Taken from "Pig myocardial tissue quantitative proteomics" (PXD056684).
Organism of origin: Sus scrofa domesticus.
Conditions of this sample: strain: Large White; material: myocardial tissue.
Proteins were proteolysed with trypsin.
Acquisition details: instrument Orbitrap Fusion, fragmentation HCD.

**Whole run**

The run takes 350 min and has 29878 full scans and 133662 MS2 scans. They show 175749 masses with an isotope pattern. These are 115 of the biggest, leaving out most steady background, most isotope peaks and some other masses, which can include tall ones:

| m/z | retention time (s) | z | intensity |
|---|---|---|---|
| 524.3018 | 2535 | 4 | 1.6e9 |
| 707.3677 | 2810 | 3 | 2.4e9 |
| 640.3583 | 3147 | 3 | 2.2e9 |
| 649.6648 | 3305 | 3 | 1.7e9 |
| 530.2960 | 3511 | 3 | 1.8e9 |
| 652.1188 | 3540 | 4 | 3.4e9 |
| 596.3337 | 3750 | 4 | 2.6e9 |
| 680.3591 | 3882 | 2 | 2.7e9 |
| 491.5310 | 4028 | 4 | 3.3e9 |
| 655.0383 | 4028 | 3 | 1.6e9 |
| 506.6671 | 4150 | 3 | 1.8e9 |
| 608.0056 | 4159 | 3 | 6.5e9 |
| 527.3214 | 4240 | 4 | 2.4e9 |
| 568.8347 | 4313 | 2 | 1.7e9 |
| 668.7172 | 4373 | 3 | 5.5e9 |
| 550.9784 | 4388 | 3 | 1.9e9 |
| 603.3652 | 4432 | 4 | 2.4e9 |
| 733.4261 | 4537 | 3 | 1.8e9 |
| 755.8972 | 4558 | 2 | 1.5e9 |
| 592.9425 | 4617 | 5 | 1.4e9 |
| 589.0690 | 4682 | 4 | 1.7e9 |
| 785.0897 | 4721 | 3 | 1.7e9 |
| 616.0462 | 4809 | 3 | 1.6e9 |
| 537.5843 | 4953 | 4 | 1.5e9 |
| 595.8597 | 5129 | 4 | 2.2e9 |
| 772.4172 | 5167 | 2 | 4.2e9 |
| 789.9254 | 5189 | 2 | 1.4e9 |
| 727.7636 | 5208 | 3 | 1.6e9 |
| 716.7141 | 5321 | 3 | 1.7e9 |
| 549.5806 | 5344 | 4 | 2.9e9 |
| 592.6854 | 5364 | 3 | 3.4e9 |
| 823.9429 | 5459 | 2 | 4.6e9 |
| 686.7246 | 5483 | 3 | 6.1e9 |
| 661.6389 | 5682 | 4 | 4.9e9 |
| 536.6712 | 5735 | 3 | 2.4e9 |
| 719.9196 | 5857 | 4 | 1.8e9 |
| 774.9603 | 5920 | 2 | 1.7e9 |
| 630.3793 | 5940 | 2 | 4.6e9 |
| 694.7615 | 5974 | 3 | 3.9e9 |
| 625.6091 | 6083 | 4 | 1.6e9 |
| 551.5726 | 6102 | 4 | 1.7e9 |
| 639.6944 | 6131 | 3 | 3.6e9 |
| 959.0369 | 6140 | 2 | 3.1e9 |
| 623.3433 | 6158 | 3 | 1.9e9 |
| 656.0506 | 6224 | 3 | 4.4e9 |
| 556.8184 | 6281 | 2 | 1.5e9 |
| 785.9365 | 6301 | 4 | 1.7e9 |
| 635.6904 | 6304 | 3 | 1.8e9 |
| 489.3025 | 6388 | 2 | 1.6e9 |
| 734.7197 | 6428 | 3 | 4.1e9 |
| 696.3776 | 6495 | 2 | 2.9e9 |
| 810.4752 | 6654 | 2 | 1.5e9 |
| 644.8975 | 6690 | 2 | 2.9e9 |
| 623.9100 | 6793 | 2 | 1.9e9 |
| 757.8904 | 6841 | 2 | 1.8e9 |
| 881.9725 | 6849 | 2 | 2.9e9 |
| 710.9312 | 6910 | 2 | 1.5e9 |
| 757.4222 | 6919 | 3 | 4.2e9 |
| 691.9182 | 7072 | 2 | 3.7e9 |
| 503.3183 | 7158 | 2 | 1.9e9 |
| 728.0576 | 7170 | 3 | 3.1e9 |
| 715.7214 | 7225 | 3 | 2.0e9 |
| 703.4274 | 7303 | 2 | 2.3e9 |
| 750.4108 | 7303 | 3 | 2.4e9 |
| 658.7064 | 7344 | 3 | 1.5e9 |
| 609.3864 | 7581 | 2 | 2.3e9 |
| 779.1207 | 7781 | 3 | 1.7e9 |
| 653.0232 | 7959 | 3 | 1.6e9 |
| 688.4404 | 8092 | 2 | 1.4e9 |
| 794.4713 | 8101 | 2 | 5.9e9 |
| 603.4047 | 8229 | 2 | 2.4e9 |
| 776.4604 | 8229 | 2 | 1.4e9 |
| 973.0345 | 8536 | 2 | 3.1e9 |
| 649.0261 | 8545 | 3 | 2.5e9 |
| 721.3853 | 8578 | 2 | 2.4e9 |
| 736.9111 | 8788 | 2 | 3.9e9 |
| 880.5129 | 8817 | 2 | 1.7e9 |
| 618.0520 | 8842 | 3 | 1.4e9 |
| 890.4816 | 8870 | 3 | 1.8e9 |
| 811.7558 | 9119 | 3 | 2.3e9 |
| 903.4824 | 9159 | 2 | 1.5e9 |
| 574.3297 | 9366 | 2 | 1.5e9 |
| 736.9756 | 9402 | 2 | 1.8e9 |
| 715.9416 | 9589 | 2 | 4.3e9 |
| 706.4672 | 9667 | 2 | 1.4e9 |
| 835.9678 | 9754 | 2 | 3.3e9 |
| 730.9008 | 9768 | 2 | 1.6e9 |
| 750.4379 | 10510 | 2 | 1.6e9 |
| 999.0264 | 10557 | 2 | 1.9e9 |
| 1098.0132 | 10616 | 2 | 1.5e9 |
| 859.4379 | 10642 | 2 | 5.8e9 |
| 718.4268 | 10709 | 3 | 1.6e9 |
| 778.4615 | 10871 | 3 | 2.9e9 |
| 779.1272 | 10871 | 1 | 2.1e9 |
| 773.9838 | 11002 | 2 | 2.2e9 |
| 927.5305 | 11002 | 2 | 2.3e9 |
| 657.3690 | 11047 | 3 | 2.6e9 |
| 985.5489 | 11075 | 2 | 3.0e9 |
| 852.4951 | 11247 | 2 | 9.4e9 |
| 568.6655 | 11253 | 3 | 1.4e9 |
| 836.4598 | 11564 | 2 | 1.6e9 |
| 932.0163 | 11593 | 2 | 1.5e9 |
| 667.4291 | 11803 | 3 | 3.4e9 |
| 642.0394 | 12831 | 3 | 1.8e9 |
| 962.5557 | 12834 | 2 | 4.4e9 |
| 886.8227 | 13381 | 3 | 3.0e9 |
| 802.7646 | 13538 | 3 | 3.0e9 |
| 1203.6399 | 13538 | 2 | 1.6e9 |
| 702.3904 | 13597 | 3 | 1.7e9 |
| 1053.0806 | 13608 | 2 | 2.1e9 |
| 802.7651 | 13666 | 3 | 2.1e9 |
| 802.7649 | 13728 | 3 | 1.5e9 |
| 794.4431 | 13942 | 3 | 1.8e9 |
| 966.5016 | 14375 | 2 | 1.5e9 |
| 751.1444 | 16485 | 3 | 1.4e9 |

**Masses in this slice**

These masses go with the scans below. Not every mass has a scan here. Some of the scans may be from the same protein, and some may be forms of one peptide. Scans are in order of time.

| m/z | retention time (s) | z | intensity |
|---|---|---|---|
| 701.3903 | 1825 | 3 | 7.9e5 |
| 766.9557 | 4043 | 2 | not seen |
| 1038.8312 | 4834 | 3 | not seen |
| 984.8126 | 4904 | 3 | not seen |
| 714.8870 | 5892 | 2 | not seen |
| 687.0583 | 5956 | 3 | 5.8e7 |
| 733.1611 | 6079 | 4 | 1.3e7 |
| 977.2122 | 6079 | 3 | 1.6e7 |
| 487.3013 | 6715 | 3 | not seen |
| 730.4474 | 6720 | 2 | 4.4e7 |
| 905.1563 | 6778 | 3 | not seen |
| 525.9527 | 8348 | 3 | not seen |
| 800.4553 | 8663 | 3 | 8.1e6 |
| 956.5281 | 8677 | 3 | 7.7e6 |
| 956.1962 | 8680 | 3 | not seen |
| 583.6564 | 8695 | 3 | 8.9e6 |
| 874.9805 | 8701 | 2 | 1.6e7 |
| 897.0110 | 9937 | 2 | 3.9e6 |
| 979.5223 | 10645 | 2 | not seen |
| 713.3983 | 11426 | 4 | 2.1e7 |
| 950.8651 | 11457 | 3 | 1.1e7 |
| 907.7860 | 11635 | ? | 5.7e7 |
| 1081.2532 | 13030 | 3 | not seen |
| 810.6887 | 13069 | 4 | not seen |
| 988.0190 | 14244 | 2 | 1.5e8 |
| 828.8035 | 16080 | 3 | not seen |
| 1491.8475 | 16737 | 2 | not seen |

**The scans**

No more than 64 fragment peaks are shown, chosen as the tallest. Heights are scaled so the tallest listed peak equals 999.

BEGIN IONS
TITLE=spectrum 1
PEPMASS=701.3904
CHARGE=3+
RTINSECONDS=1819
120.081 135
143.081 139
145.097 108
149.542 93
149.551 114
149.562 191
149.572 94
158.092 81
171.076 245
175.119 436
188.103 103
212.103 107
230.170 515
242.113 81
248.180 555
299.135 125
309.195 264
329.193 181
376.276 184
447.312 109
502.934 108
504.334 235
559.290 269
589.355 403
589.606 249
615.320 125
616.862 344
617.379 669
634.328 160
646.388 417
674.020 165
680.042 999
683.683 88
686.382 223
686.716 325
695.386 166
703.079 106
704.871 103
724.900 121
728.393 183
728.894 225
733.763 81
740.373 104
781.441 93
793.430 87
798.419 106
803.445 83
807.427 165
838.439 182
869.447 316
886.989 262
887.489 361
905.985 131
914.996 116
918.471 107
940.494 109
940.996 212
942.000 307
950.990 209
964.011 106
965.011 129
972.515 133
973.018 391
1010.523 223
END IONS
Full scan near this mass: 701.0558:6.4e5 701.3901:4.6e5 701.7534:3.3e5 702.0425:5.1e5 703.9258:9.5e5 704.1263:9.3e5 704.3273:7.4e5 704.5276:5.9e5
Assignments: none made
Candidates: no peptide assigned

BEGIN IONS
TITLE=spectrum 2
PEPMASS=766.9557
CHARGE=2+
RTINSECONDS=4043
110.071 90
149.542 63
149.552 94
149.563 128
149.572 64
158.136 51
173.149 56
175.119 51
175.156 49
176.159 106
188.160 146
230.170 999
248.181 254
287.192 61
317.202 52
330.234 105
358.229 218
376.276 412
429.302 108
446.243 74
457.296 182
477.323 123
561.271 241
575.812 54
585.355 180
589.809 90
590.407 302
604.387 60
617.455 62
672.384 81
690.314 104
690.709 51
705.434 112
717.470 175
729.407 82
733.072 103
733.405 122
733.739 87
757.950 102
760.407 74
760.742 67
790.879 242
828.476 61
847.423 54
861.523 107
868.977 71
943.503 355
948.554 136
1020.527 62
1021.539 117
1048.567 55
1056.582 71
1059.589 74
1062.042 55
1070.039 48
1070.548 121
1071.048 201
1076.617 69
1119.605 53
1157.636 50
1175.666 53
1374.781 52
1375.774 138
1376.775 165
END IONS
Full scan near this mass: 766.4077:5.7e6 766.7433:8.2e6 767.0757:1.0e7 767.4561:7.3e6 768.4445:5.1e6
Assignments: 230.170 [whole tag] | 287.192 [b1] | 330.234 [a2] | 358.229 [b2] | 376.276 [y1] | 429.302 [a3] | 457.296 [b3] | 477.323 [y2] | 585.355 [b4] | 590.407 [y3] | 672.384 [b5] | 705.434 [y4] | 729.407 [b6] | 757.950 [parent-H2O++] | 828.476 [b7] | 861.523 [y6] | 943.503 [b8] | 948.554 [y7] | 1056.582 [b9] | 1059.589 [y8-NH3] | 1076.617 [y8] | 1157.636 [b10]
Candidates:
1) (+229.16)-GAVQSGVDLTK(+229.16) [99%]

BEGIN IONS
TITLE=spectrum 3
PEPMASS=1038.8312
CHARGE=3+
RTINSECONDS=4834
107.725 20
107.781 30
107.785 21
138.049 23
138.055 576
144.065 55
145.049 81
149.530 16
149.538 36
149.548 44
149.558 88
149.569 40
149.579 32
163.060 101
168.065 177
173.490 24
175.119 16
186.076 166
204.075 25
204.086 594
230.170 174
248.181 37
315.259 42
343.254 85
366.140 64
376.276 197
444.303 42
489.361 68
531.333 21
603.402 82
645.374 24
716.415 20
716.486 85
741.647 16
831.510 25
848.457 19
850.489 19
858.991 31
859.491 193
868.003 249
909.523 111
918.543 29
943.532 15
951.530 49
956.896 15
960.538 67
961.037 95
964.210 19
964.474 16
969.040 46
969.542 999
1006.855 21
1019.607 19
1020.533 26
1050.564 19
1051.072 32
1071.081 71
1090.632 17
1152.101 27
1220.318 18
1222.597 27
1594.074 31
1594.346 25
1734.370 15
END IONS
Assignments: 138.055 [HexNAc fragment oxonium] | 144.065 [HexNAc fragment oxonium] | 168.065 [HexNAc-2H2O oxonium] | 186.076 [HexNAc-H2O oxonium] | 204.086 [HexNAc oxonium] | 230.170 [whole tag] | 315.259 [a1] | 343.254 [b1] | 366.140 [HexHexNAc oxonium] | 376.276 [y1] | 444.303 [b2] | 489.361 [y2] | 531.333 [b3] | 603.402 [y3] | 645.374 [b4] | 716.415 [b5] | 716.486 [y4] | 831.510 [y5] | 868.003 [Y0++] | 918.543 [y6] | 969.542 [Y1++] | 1071.081 [Y2++] | 1090.632 [y8] | 1152.101 [Y3++]
Candidates:
1) (+229.16)-ITSN(+1378.48)ATSDLNIK(+229.16) selected as M+1 [90%]

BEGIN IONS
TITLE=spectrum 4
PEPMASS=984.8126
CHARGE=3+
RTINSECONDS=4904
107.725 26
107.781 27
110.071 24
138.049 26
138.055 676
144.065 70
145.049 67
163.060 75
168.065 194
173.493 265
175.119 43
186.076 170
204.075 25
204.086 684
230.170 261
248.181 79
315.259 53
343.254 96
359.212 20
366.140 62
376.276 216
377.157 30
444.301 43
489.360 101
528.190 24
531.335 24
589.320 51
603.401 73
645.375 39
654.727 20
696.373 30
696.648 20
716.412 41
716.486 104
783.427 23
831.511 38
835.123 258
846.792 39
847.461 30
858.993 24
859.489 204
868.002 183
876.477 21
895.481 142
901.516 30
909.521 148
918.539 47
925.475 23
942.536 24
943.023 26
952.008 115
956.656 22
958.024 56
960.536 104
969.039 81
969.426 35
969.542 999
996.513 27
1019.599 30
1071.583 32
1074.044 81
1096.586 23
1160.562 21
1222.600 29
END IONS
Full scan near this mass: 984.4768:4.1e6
Assignments: 138.055 [HexNAc fragment oxonium] | 144.065 [HexNAc fragment oxonium] | 168.065 [HexNAc-2H2O oxonium] | 186.076 [HexNAc-H2O oxonium] | 204.086 [HexNAc oxonium] | 230.170 [whole tag] | 315.259 [a1] | 343.254 [b1] | 366.140 [HexHexNAc oxonium] | 376.276 [y1] | 444.301 [b2] | 489.360 [y2] | 528.190 [Hex2HexNAc oxonium] | 531.335 [b3] | 603.401 [y3] | 645.375 [b4] | 716.412 [b5] | 716.486 [y4] | 831.511 [y5] | 868.002 [Y0++] | 901.516 [y6-NH3] | 918.539 [y6] | 969.542 [Y1++] | 1019.599 [y7]
Candidates:
1) (+229.16)-ITSN(+1216.42)ATSDLNIK(+229.16) selected as M+1 [90%]

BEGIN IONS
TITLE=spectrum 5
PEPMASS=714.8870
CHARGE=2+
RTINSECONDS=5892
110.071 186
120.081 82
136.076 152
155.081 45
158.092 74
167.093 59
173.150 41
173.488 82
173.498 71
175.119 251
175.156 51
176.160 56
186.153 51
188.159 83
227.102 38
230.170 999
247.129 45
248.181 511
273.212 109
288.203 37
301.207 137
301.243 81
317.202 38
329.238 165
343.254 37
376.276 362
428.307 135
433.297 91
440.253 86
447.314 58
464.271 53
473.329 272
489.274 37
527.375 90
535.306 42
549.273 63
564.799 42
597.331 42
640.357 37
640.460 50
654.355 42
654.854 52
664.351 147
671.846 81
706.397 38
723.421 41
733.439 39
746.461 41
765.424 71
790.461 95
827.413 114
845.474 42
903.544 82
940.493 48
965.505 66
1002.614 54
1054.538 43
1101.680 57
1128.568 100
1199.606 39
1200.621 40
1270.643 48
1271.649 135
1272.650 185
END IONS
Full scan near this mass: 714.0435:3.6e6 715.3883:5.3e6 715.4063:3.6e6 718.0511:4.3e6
Assignments: 136.076 [imm. Y] | 158.092 [y1-NH3] | 175.119 [y1] | 230.170 [whole tag] | 273.212 [a1] | 288.203 [y2] | 301.207 [b1] | 464.271 [b2] | 489.274 [y5] | 535.306 [b3] | 664.351 [b4] | 765.424 [y7] | 827.413 [b5] | 940.493 [b6] | 965.505 [y9] | 1054.538 [b8] | 1128.568 [y10]
Candidates:
1) (+229.16)-AYAEYLGGSLR [99%]

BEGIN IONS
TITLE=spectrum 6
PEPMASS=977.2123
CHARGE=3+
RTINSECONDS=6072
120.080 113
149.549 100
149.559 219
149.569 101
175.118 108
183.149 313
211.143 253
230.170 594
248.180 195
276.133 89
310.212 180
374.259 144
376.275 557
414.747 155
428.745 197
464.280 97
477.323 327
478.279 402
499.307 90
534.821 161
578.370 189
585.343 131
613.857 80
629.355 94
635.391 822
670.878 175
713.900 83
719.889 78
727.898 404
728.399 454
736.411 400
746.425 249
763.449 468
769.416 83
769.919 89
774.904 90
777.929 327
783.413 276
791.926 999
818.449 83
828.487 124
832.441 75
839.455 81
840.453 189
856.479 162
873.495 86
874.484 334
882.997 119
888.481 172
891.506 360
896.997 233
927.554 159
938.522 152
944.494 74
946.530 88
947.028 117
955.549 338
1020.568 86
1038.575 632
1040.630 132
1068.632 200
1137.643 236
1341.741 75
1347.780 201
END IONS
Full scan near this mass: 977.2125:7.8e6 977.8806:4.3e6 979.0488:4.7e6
Assignments: 120.080 [imm. F] | 183.149 [int(PI-CO)] | 211.143 [int(PI)] | 230.170 [whole tag] | 276.133 [int(FQ)] | 310.212 [int(PIV)] | 376.275 [y1] | 428.745 [b5++] | 477.323 [y2] | 478.279 [b6++] | 534.821 [b7++] | 578.370 [y3] | 585.343 [b8++] | 613.857 [b9++] | 629.355 [b3] | 635.391 [y4] | 670.878 [b10++] | 727.898 [b11++] | 728.399 [b11++ 13C] | 746.425 [y5-NH3] | 763.449 [y5] | 783.413 [b12-NH3++] | 791.926 [b12++] | 828.487 [a5] | 839.455 [b5-NH3] | 840.453 [b13++] | 856.479 [b5] | 873.495 [y6-H2O] | 874.484 [y6-NH3] | 888.481 [b14-NH3++] | 891.506 [y6] | 896.997 [b14++] | 927.554 [a6] | 938.522 [b6-NH3] | 946.530 [b15++] | 947.028 [b15++ 13C] | 955.549 [b6] | 1020.568 [y7-H2O] | 1038.575 [y7] | 1068.632 [b7] | 1137.643 [y8] | 1347.780 [y10]
Candidates:
1) (+229.16)-RNENLVITGNNQPIVFQQGTTK(+229.16) [99%]

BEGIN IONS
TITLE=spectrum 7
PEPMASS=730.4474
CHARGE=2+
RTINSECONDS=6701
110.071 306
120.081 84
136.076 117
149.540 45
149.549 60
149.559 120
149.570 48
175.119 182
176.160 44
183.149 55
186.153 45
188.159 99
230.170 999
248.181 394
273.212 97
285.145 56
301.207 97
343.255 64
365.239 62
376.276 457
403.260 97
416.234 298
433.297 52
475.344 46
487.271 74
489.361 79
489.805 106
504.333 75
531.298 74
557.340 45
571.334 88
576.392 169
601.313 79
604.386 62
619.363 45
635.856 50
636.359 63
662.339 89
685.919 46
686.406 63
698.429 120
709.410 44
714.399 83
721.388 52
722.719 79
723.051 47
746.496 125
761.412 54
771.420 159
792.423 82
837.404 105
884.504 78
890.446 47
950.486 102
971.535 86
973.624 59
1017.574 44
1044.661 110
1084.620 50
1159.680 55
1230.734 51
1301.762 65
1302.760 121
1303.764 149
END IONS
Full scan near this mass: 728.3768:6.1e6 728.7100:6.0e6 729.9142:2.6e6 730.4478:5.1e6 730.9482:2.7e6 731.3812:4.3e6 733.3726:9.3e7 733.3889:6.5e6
Assignments: 230.170 [whole tag] | 273.212 [a1] | 301.207 [b1] | 365.239 [y5-NH3++] | 376.276 [y1] | 416.234 [b2] | 487.271 [b3] | 489.361 [y2] | 576.392 [y3] | 601.313 [b5] | 686.406 [a6] | 714.399 [b6] | 746.496 [y5] | 771.420 [b7] | 884.504 [b8] | 971.535 [b9] | 973.624 [y8] | 1044.661 [y9] | 1084.620 [b10] | 1159.680 [y10]
Candidates:
1) (+229.16)-ADAGGLGISIK(+229.16) [99%]

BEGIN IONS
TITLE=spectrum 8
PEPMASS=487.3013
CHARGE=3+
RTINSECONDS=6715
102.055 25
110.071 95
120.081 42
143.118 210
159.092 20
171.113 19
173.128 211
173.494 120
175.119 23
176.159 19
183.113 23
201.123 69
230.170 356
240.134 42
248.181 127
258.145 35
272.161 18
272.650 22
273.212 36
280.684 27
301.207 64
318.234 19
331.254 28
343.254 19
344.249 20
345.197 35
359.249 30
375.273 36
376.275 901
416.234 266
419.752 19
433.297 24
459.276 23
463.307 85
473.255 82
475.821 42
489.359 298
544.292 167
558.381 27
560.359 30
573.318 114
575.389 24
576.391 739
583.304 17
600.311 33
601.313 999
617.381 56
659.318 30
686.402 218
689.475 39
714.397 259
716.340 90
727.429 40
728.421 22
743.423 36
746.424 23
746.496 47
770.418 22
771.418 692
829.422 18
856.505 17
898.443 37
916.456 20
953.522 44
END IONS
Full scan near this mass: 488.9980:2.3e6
Same neutral mass as scan 7, at another charge and at about the same time. Shared peaks include that scan's b2, b5, b6, b7, y1, y2, y3 and y5.
Assignments: 143.118 [int(GL-CO)] | 171.113 [int(GL)] | 173.128 [int(IS-CO)] | 183.113 [int(IS-H2O)] | 201.123 [int(IS)] | 230.170 [whole tag] | 240.134 [int(GIS-H2O)] | 258.145 [int(GIS)] | 273.212 [a1] | 301.207 [b1] | 359.249 [y1-NH3] | 376.275 [y1] | 416.234 [b2] | 459.276 [a3] | 489.359 [y2] | 544.292 [b4] | 558.381 [y3-H2O] | 573.318 [a5] | 576.391 [y3] | 583.304 [b5-H2O] | 601.313 [b5] | 686.402 [a6] | 689.475 [y4] | 714.397 [b6] | 743.423 [a7] | 746.496 [y5] | 771.418 [b7] | 953.522 [b9-H2O]
Candidates:
1) (+229.16)-ADAGGLGISIK(+229.16) [98%]

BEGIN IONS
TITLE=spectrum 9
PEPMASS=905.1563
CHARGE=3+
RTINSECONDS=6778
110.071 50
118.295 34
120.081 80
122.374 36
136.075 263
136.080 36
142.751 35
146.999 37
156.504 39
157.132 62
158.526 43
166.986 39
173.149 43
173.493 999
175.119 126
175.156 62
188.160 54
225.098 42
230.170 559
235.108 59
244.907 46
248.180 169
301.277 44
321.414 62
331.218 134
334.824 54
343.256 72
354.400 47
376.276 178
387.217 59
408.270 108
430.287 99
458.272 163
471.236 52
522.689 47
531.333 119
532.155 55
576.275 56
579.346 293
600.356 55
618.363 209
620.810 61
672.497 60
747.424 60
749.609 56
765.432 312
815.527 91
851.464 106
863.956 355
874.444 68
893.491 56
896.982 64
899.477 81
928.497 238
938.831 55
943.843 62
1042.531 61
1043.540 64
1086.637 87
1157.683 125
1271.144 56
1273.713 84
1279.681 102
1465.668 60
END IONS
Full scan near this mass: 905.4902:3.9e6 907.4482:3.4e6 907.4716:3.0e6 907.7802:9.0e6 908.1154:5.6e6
Assignments: 120.081 [imm. F] | 136.075 [imm. Y] | 175.119 [y1] | 230.170 [whole tag] | 331.218 [b1] | 408.270 [y5++] | 430.287 [b2] | 458.272 [y4] | 531.333 [b3] | 579.346 [y9++] | 600.356 [b4-H2O] | 618.363 [b4] | 747.424 [b5-H2O] | 765.432 [b5] | 815.527 [y5] | 893.491 [y15++] | 899.477 [parent-NH3+++] | 928.497 [b6] | 1042.531 [b7] | 1043.540 [b7 13C] | 1086.637 [y8] | 1157.683 [y9]
Candidates:
1) (+229.16)-TVTSFYNQSAIDAAAEK(+229.16)PSVR [99%]

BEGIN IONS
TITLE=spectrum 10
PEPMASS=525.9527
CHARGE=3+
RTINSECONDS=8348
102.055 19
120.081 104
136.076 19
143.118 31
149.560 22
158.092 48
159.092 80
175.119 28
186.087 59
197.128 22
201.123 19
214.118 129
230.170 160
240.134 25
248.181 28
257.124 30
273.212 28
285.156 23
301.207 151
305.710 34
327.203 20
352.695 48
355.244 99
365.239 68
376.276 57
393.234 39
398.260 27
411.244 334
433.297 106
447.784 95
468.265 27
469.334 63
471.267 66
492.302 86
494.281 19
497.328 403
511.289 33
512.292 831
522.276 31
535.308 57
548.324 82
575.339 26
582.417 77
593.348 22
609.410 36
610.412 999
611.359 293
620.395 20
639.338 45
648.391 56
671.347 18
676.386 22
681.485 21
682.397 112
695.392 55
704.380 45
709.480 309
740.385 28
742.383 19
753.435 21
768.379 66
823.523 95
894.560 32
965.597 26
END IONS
Assignments: 102.055 [imm. E] | 120.081 [imm. F] | 136.076 [imm. Y] | 230.170 [whole tag] | 365.239 [a1] | 376.276 [y1] | 393.234 [b1] | 433.297 [y2] | 492.302 [b2] | 548.324 [y3] | 575.339 [b3-CH4SO] | 639.338 [b3] | 695.392 [y4] | 704.380 [b4-CH4SO] | 740.385 [a4] | 768.379 [b4]
Candidates:
1) (+229.16)-YVM(+15.99)ELFDGK(+229.16) [90%]

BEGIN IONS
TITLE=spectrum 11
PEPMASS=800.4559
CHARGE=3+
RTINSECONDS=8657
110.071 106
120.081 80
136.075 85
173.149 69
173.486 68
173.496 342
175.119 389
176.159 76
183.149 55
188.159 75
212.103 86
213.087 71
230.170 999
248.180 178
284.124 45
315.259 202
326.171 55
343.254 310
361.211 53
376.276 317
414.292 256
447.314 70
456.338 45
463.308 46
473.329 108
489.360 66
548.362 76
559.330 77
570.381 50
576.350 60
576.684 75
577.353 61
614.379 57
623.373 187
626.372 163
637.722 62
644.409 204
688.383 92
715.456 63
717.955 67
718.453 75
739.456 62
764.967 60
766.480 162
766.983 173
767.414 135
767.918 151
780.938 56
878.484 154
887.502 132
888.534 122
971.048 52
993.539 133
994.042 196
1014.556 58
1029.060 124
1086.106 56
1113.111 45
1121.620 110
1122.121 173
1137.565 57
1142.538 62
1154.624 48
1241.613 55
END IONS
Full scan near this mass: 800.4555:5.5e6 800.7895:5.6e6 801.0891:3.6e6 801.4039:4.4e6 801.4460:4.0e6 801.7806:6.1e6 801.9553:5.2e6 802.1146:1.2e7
Assignments: 175.119 [y1] | 230.170 [whole tag] | 284.124 [int(APD)] | 315.259 [a1] | 326.171 [int(PDL)] | 343.254 [b1] | 414.292 [b2] | 623.373 [y9++] | 626.372 [b4] | 644.409 [y6] | 739.456 [b5] | 878.484 [b12++] | 887.502 [y14++] | 993.539 [y16++] | 994.042 [y16++ 13C] | 1029.060 [y17++] | 1154.624 [b9]
Candidates:
1) (+229.16)-IAPDLTAQDK(+229.16)EDIASVVR [90%]

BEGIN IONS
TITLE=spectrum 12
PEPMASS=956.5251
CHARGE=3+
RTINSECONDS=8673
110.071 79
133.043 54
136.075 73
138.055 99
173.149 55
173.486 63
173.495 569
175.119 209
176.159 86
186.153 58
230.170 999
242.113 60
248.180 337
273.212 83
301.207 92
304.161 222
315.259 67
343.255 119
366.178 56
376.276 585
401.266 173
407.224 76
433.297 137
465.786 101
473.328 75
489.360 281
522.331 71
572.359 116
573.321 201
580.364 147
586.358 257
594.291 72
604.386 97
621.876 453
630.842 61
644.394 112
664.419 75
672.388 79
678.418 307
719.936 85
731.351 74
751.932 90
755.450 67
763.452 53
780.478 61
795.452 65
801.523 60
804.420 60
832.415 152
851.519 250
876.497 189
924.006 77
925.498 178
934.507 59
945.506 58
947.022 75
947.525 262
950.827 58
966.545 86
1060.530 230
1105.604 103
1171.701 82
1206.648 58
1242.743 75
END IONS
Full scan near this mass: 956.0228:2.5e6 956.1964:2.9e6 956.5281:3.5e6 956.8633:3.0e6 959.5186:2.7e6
Assignments: 230.170 [whole tag] | 376.276 [y1] | 401.266 [b3++] | 465.786 [b4++] | 489.360 [y2] | 522.331 [b5++] | 586.358 [b6++] | 604.386 [y3] | 621.876 [b7++] | 678.418 [b8++] | 751.932 [b9++] | 795.452 [b10++] | 801.523 [b3] | 876.497 [y6] | 1105.604 [y9] | 1171.701 [b6] | 1206.648 [y10] | 1242.743 [b7]
Candidates:
1) (+229.16)-VK(+229.16)DELQALM(+15.99)SATGTAGSQDIK(+229.16) selected as M+1 [90%]

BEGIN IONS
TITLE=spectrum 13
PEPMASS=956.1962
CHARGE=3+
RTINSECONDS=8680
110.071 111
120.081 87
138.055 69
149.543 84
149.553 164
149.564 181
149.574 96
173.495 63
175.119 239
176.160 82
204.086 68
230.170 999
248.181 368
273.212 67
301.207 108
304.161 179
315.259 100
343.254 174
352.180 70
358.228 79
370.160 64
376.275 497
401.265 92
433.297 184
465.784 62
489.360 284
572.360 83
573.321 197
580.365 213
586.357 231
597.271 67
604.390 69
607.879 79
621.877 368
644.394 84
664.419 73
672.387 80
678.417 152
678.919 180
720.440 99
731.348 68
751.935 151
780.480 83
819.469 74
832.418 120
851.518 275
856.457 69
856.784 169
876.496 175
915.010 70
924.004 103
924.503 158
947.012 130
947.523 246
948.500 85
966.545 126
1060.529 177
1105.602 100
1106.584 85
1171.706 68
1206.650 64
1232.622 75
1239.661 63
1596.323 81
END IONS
Assignments: 230.170 [whole tag] | 376.275 [y1] | 401.265 [b3++] | 465.784 [b4++] | 489.360 [y2] | 586.357 [b6++] | 604.390 [y3] | 621.877 [b7++] | 678.417 [b8++] | 678.919 [b8++ 13C] | 751.935 [b9++] | 819.469 [y5] | 876.496 [y6] | 1105.602 [y9] | 1171.706 [b6] | 1206.650 [y10]
Candidates:
1) (+229.16)-VK(+229.16)DELQALM(+15.99)SATGTAGSQDIK(+229.16) [99%]

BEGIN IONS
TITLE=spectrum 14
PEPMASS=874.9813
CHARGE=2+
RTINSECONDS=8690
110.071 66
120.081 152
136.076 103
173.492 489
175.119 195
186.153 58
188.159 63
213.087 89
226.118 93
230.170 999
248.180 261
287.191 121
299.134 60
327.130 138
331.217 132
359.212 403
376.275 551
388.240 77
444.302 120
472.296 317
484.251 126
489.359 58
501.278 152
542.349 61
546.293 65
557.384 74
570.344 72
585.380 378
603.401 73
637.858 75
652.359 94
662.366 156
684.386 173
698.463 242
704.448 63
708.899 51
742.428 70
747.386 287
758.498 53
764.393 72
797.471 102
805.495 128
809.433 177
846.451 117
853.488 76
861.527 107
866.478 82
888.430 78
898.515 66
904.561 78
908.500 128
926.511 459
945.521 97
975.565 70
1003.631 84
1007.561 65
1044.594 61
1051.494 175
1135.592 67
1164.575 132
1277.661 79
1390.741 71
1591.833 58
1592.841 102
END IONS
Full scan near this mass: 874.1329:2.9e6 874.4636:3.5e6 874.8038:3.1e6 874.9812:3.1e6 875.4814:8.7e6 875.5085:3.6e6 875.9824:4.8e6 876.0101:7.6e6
Assignments: 136.076 [imm. Y] | 175.119 [y1] | 230.170 [whole tag] | 331.217 [a1] | 359.212 [b1] | 444.302 [a2] | 472.296 [b2] | 484.251 [y4-NH3] | 501.278 [y4] | 557.384 [a3] | 585.380 [b3] | 698.463 [b4] | 861.527 [b5] | 866.478 [parent-NH3++] | 888.430 [y7] | 975.565 [b6] | 1051.494 [y8] | 1135.592 [b7] | 1164.575 [y9] | 1277.661 [y10] | 1390.741 [y11]
Candidates:
1) (+229.16)-ELLLYNC(+57.02)LPQTR [99%]
Looks chimeric with: (+229.16)-GPFTDVVTTNLK(+229.16) [z=2] - 376.275 [y1] | 489.359 [y2] | 603.401 [y3] | 704.448 [y4] | 747.386 [b5] | 805.495 [y5] | 846.451 [b6] | 904.561 [y6] | 945.521 [b7] | 1003.631 [y7]

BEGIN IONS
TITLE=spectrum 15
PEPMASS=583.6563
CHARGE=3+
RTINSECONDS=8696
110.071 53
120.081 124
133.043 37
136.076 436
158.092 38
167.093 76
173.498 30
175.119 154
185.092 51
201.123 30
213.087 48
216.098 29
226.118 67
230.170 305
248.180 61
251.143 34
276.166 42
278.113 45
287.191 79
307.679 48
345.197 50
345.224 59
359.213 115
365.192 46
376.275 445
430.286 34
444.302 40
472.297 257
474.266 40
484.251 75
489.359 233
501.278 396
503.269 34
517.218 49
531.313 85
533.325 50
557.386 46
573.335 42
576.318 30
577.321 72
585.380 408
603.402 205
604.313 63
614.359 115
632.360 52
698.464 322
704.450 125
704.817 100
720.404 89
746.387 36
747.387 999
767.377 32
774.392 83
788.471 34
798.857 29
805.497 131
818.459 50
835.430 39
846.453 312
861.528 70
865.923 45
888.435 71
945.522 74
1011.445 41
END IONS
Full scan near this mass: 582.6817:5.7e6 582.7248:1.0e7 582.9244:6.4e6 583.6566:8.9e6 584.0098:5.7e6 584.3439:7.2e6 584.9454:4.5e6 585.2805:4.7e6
The same neutral mass as scan 14, at another charge and at about the same time. Shared peaks include that scan's b1, b2, b3, b4, b5, y1, y4 and y7.
Assignments: 133.043 [imm. C(cam)] | 136.076 [imm. Y] | 158.092 [y1-NH3] | 175.119 [y1] | 230.170 [whole tag] | 251.143 [y4++] | 276.166 [y2] | 359.213 [b1] | 444.302 [a2] | 472.297 [b2] | 484.251 [y4-NH3] | 501.278 [y4] | 557.386 [a3] | 585.380 [b3] | 614.359 [y5] | 698.464 [b4] | 774.392 [y6] | 861.528 [b5] | 888.435 [y7]
Candidates:
1) (+229.16)-ELLLYNC(+57.02)LPQTR [99%]
Looks chimeric with: (+229.16)-GPFTDVVTTNLK(+229.16) [z=3] - 376.275 [y1] | 489.359 [y2] | 531.313 [b3] | 603.402 [y3] | 632.360 [b4] | 704.450 [y4] | 747.387 [b5] | 805.497 [y5] | 846.453 [b6] | 945.522 [b7]

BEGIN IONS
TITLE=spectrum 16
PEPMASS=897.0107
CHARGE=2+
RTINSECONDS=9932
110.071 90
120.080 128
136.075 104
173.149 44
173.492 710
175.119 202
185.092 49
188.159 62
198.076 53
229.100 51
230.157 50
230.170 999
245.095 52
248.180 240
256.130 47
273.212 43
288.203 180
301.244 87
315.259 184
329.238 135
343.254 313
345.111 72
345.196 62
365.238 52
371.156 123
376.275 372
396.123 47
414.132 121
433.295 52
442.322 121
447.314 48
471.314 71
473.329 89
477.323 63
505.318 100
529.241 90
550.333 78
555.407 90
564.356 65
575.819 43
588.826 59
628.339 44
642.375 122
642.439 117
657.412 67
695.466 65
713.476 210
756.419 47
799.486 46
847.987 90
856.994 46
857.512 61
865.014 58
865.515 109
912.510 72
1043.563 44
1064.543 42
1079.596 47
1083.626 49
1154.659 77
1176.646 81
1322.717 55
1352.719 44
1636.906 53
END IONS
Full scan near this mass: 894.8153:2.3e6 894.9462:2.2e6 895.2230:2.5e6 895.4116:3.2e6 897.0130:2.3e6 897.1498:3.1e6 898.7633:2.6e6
Assignments: 136.075 [imm. Y] | 175.119 [y1] | 230.170 [whole tag] | 288.203 [y2] | 315.259 [a1] | 343.254 [b1] | 471.314 [b2] | 550.333 [y4] | 799.486 [b5]
Candidates:
1) (+229.16)-LQSLQGIGTDVYLR selected as M+1 [80%]

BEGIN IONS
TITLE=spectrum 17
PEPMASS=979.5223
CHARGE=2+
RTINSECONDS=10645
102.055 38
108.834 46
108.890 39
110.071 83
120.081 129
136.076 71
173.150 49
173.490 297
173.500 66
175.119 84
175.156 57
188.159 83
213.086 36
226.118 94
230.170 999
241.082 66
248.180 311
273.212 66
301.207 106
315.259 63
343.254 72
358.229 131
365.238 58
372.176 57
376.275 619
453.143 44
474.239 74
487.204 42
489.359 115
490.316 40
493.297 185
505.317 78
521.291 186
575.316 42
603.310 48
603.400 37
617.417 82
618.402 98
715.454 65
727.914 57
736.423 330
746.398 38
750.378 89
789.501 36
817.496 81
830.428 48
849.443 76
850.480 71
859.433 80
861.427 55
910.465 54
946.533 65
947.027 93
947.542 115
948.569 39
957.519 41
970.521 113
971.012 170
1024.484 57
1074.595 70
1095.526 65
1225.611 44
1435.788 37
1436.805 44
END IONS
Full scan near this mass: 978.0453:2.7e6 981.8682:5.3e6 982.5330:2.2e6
Assignments: 102.055 [a1] | 230.170 [whole tag] | 241.082 [b2-H2O] | 372.176 [b3] | 376.275 [y1] | 487.204 [b4] | 489.359 [y2] | 617.417 [y3] | 727.914 [y10-NH3++] | 736.423 [y10++] | 817.496 [y5] | 850.480 [y12++] | 946.533 [y6] | 970.521 [parent-H2O++] | 971.012 [parent-NH3++] | 1074.595 [y7]
Candidates:
1) (+42.01)-SELDQLRQEAEQLK(+229.16) [99%]

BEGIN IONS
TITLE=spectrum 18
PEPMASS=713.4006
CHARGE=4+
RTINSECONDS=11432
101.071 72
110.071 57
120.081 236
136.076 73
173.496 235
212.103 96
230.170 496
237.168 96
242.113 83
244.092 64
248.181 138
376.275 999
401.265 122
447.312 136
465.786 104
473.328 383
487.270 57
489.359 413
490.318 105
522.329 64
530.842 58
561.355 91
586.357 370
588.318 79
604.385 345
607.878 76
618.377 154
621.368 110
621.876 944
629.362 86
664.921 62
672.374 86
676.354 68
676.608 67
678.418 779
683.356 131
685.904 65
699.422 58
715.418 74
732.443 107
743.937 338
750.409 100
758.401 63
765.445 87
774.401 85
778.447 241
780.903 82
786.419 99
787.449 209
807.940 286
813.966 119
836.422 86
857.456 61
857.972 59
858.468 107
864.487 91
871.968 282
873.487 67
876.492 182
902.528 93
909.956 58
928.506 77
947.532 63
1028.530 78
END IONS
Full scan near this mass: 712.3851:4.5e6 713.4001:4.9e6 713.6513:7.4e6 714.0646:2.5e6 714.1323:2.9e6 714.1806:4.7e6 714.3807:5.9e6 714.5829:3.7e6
Relative to scan 13, this peptide measures about 15.99 Da lighter. Shared peaks include scan 13's b4++, b6++, b7++, b8++, y1, y2, y3 and y6. Moved by the same mass, divided by the ion's charge: that scan's b9++ to 743.937.
Assignments: 101.071 [imm. Q] | 230.170 [whole tag] | 244.092 [int(QD)] | 376.275 [y1] | 401.265 [b3++] | 465.786 [b4++] | 489.359 [y2] | 522.329 [b5++] | 586.357 [b6++] | 604.385 [y3] | 621.876 [b7++] | 678.418 [b8++] | 715.418 [y4-NH3] | 732.443 [y4] | 743.937 [b9++] | 778.447 [b10-H2O++] | 787.449 [b10++] | 813.966 [b11-H2O++] | 864.487 [b12-H2O++] | 876.492 [y6] | 947.532 [y7]
Candidates:
1) (+229.16)-VK(+229.16)DELQALMSATGTAGSQDIK(+229.16) [99%]

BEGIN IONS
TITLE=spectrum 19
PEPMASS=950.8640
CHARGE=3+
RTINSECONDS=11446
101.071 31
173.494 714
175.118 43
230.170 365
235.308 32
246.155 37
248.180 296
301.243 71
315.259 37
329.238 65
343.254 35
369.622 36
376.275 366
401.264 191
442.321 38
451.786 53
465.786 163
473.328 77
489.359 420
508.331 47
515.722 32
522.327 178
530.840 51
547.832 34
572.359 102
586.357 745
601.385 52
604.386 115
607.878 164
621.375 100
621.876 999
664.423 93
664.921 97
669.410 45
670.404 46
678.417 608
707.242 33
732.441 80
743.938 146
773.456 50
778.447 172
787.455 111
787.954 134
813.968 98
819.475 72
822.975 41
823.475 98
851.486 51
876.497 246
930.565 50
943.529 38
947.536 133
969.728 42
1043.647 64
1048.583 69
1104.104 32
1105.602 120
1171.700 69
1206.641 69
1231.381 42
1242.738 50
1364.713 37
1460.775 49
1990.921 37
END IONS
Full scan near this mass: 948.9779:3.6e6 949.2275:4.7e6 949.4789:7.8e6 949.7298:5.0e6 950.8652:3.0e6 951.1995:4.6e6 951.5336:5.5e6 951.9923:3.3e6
Same neutral mass as scan 18, in a different charge state and at about the same time. Recurring here: scan 18's b9++, b10++, y1, y2, y3, y4, y6 and y7.
Assignments: 101.071 [imm. Q] | 230.170 [whole tag] | 301.243 [a1] | 329.238 [b1] | 376.275 [y1] | 401.264 [b3++] | 465.786 [b4++] | 489.359 [y2] | 522.327 [b5++] | 586.357 [b6++] | 604.386 [y3] | 621.876 [b7++] | 669.410 [b8-H2O++] | 678.417 [b8++] | 732.441 [y4] | 743.938 [b9++] | 778.447 [b10-H2O++] | 787.455 [b10++] | 787.954 [b10++ 13C] | 813.968 [b11-H2O++] | 819.475 [y5] | 822.975 [b11++] | 876.497 [y6] | 930.565 [b4] | 943.529 [b14-H2O++] | 947.536 [y7] | 1043.647 [b5] | 1048.583 [y8] | 1105.602 [y9] | 1171.700 [b6] | 1206.641 [y10] | 1242.738 [b7] | 1364.713 [y12]
Candidates:
1) (+229.16)-VK(+229.16)DELQALMSATGTAGSQDIK(+229.16) [99%]

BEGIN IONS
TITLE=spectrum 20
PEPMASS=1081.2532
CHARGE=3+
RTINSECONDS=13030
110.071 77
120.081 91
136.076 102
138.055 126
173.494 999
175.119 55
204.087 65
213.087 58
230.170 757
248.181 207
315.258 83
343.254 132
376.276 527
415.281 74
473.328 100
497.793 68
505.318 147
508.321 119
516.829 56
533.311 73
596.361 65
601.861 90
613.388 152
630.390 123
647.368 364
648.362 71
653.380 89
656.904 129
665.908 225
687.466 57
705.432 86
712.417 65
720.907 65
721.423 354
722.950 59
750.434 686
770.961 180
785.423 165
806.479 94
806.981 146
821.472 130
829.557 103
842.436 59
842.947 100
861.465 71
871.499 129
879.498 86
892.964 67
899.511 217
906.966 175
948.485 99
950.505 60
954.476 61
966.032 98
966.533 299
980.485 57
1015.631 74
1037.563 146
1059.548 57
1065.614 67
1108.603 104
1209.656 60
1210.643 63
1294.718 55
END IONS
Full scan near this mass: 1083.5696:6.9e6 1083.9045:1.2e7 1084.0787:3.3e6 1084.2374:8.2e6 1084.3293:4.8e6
Assignments: 136.076 [imm. Y] | 230.170 [whole tag] | 376.276 [y1] | 415.281 [b3++] | 508.321 [b4++] | 596.361 [y3] | 613.388 [b6++] | 653.380 [y4] | 656.904 [b7++] | 712.417 [b8-H2O++] | 721.423 [b8++] | 750.434 [y5] | 770.961 [b9++] | 806.479 [b10++] | 806.981 [b10++ 13C] | 821.472 [y6] | 829.557 [b3] | 899.511 [b12++] | 950.505 [y7] | 1015.631 [b4]
Candidates:
1) (+229.16)-K(+229.16)LEWPLSEVAEGVYETEAPGGYK(+229.16) selected as M+2 [98%]

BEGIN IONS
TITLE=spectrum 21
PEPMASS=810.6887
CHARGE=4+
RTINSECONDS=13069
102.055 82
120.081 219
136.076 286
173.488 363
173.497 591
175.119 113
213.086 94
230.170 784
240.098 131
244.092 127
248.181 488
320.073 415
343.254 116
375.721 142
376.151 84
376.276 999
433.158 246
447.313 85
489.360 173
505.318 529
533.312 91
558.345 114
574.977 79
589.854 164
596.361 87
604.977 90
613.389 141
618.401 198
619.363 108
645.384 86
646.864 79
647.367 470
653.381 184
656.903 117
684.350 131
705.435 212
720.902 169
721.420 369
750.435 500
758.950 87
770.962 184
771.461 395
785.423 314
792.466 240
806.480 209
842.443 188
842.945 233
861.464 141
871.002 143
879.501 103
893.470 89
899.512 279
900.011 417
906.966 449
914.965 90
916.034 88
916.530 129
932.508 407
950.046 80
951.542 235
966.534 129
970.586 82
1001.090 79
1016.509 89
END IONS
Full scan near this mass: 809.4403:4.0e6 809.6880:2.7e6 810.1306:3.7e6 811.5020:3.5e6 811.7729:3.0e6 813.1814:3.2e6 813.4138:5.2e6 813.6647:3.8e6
Assignments: 102.055 [imm. E] | 136.076 [imm. Y] | 230.170 [whole tag] | 375.721 [y5++] | 376.276 [y1] | 596.361 [y3] | 613.389 [b6++] | 653.381 [y4] | 656.903 [b7++] | 721.420 [b8++] | 750.435 [y5] | 770.962 [b9++] | 806.480 [b10++] | 871.002 [b11++] | 899.512 [b12++] | 900.011 [b12++ 13C] | 932.508 [y7-H2O]
Candidates:
1) (+229.16)-K(+229.16)LEWPLSEVAEGVYETEAPGGYK(+229.16) [98%]

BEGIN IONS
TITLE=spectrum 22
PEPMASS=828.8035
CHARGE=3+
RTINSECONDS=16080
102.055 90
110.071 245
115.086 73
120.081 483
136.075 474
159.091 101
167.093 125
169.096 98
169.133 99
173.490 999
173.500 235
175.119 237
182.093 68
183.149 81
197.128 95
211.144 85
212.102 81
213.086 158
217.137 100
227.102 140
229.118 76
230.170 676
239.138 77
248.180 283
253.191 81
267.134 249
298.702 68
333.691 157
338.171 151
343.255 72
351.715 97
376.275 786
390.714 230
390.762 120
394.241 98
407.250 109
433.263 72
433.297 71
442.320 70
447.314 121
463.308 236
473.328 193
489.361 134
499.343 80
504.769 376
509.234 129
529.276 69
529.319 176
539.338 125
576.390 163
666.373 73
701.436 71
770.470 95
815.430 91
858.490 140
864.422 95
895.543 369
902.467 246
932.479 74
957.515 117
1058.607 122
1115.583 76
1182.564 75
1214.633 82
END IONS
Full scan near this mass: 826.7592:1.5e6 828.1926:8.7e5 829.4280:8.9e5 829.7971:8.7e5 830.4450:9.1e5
Assignments: 136.075 [imm. Y] | 175.119 [y1] | 230.170 [whole tag] | 442.320 [b2] | 499.343 [b3] | 815.430 [y8] | 895.543 [b7] | 902.467 [y9] | 1058.607 [b8] | 1115.583 [y11]
Candidates:
1) (+229.16)-VLGPLADYLVVNVSSPNTAGLR [90%]

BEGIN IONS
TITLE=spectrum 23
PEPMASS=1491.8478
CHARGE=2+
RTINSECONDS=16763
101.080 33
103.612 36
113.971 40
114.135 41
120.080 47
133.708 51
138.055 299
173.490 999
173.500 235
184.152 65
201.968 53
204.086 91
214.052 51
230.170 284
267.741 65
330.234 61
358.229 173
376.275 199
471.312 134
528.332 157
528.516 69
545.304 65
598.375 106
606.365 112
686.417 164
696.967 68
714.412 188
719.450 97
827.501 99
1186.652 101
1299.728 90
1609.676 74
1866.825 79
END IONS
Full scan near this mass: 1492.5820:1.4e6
Assignments: 230.170 [whole tag] | 330.234 [a1] | 358.229 [b1] | 376.275 [y1] | 471.312 [b2] | 528.332 [b3] | 606.365 [y3] | 686.417 [a4] | 714.412 [b4] | 719.450 [y4] | 827.501 [b5]
Candidates:
1) (+229.16)-QIGWLTEQLPSGGTAPTLALLTEK(+229.16) [90%]

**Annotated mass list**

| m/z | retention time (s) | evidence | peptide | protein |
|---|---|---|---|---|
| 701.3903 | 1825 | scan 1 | unassigned | - |
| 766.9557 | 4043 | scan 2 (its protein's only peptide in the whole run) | (+229.16)-GAVQSGVDLTK(+229.16) | PLIN3 (rests on one peptide) |
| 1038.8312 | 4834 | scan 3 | (+229.16)-ITSN(+1378.48)ATSDLNIK(+229.16) selected as M+1 | SGCB |
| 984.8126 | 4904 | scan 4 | (+229.16)-ITSN(+1216.42)ATSDLNIK(+229.16) selected as M+1 | SGCB |
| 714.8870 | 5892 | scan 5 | (+229.16)-AYAEYLGGSLR | Protein-serine/threonine kinase (A0A480MKZ4) |
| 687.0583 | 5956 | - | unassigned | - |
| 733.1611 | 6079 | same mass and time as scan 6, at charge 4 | (+229.16)-RNENLVITGNNQPIVFQQGTTK(+229.16) | SGCB |
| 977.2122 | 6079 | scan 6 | (+229.16)-RNENLVITGNNQPIVFQQGTTK(+229.16) | SGCB |
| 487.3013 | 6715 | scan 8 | (+229.16)-ADAGGLGISIK(+229.16) | SNTA1 |
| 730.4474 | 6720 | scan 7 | (+229.16)-ADAGGLGISIK(+229.16) | SNTA1 |
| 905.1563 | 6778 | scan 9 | (+229.16)-TVTSFYNQSAIDAAAEK(+229.16)PSVR | Protein-serine/threonine kinase (A0A480MKZ4) |
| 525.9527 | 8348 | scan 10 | (+229.16)-YVM(+15.99)ELFDGK(+229.16) | MYOM1 |
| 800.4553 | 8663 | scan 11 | (+229.16)-IAPDLTAQDK(+229.16)EDIASVVR | dhodh |
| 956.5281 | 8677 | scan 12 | (+229.16)-VK(+229.16)DELQALM(+15.99)SATGTAGSQDIK(+229.16) selected as M+1 | SNTA1 |
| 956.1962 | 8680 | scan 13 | (+229.16)-VK(+229.16)DELQALM(+15.99)SATGTAGSQDIK(+229.16) | SNTA1 |
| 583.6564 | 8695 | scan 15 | (+229.16)-ELLLYNC(+57.02)LPQTR | SNTA1 |
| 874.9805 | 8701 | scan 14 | (+229.16)-ELLLYNC(+57.02)LPQTR | SNTA1 |
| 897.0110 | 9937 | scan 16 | (+229.16)-LQSLQGIGTDVYLR selected as M+1 (uncertain) | Protein-serine/threonine kinase (A0A480MKZ4), if the peptide is right |
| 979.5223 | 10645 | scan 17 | (+42.01)-SELDQLRQEAEQLK(+229.16) | GNB1 |
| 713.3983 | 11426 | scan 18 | (+229.16)-VK(+229.16)DELQALMSATGTAGSQDIK(+229.16) | SNTA1 |
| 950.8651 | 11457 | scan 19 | (+229.16)-VK(+229.16)DELQALMSATGTAGSQDIK(+229.16) | SNTA1 |
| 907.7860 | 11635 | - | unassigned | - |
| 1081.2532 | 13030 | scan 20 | (+229.16)-K(+229.16)LEWPLSEVAEGVYETEAPGGYK(+229.16) selected as M+2 | Glyoxalase domain-containing protein 4 (A0A480U068) |
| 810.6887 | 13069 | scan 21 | (+229.16)-K(+229.16)LEWPLSEVAEGVYETEAPGGYK(+229.16) | Glyoxalase domain-containing protein 4 (A0A480U068) |
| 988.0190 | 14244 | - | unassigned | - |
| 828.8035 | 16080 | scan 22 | (+229.16)-VLGPLADYLVVNVSSPNTAGLR | dhodh |
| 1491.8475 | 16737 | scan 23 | (+229.16)-QIGWLTEQLPSGGTAPTLALLTEK(+229.16) | SNTA1 |

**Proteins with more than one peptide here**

- Scans 3, 4 and 6: 2 peptides of Beta-sarcoglycan (SGCB, B0FMQ4). These scans cover residues 132-153 and 209-220 of its 319 residues.
- Scans 5 and 9: 2 peptides of Protein-serine/threonine kinase (A0A480MKZ4). These scans cover residues 49-69 and 375-385 of its 412 residues. Scan 16 may belong here too.
- Scans 7, 8, 12, 13, 14, 15, 18, 19 and 23: 4 peptides of Alpha-1-syntrophin (SNTA1, A0A8D1HFF0). These scans cover residues 93-103 and 275-331 of its 1071 residues.
- Scans 11 and 22: 2 peptides of Dihydroorotate dehydrogenase (quinone), mitochondrial (dhodh, A0A0P0CMB5). These scans cover residues 172-193 and 227-244 of its 367 residues.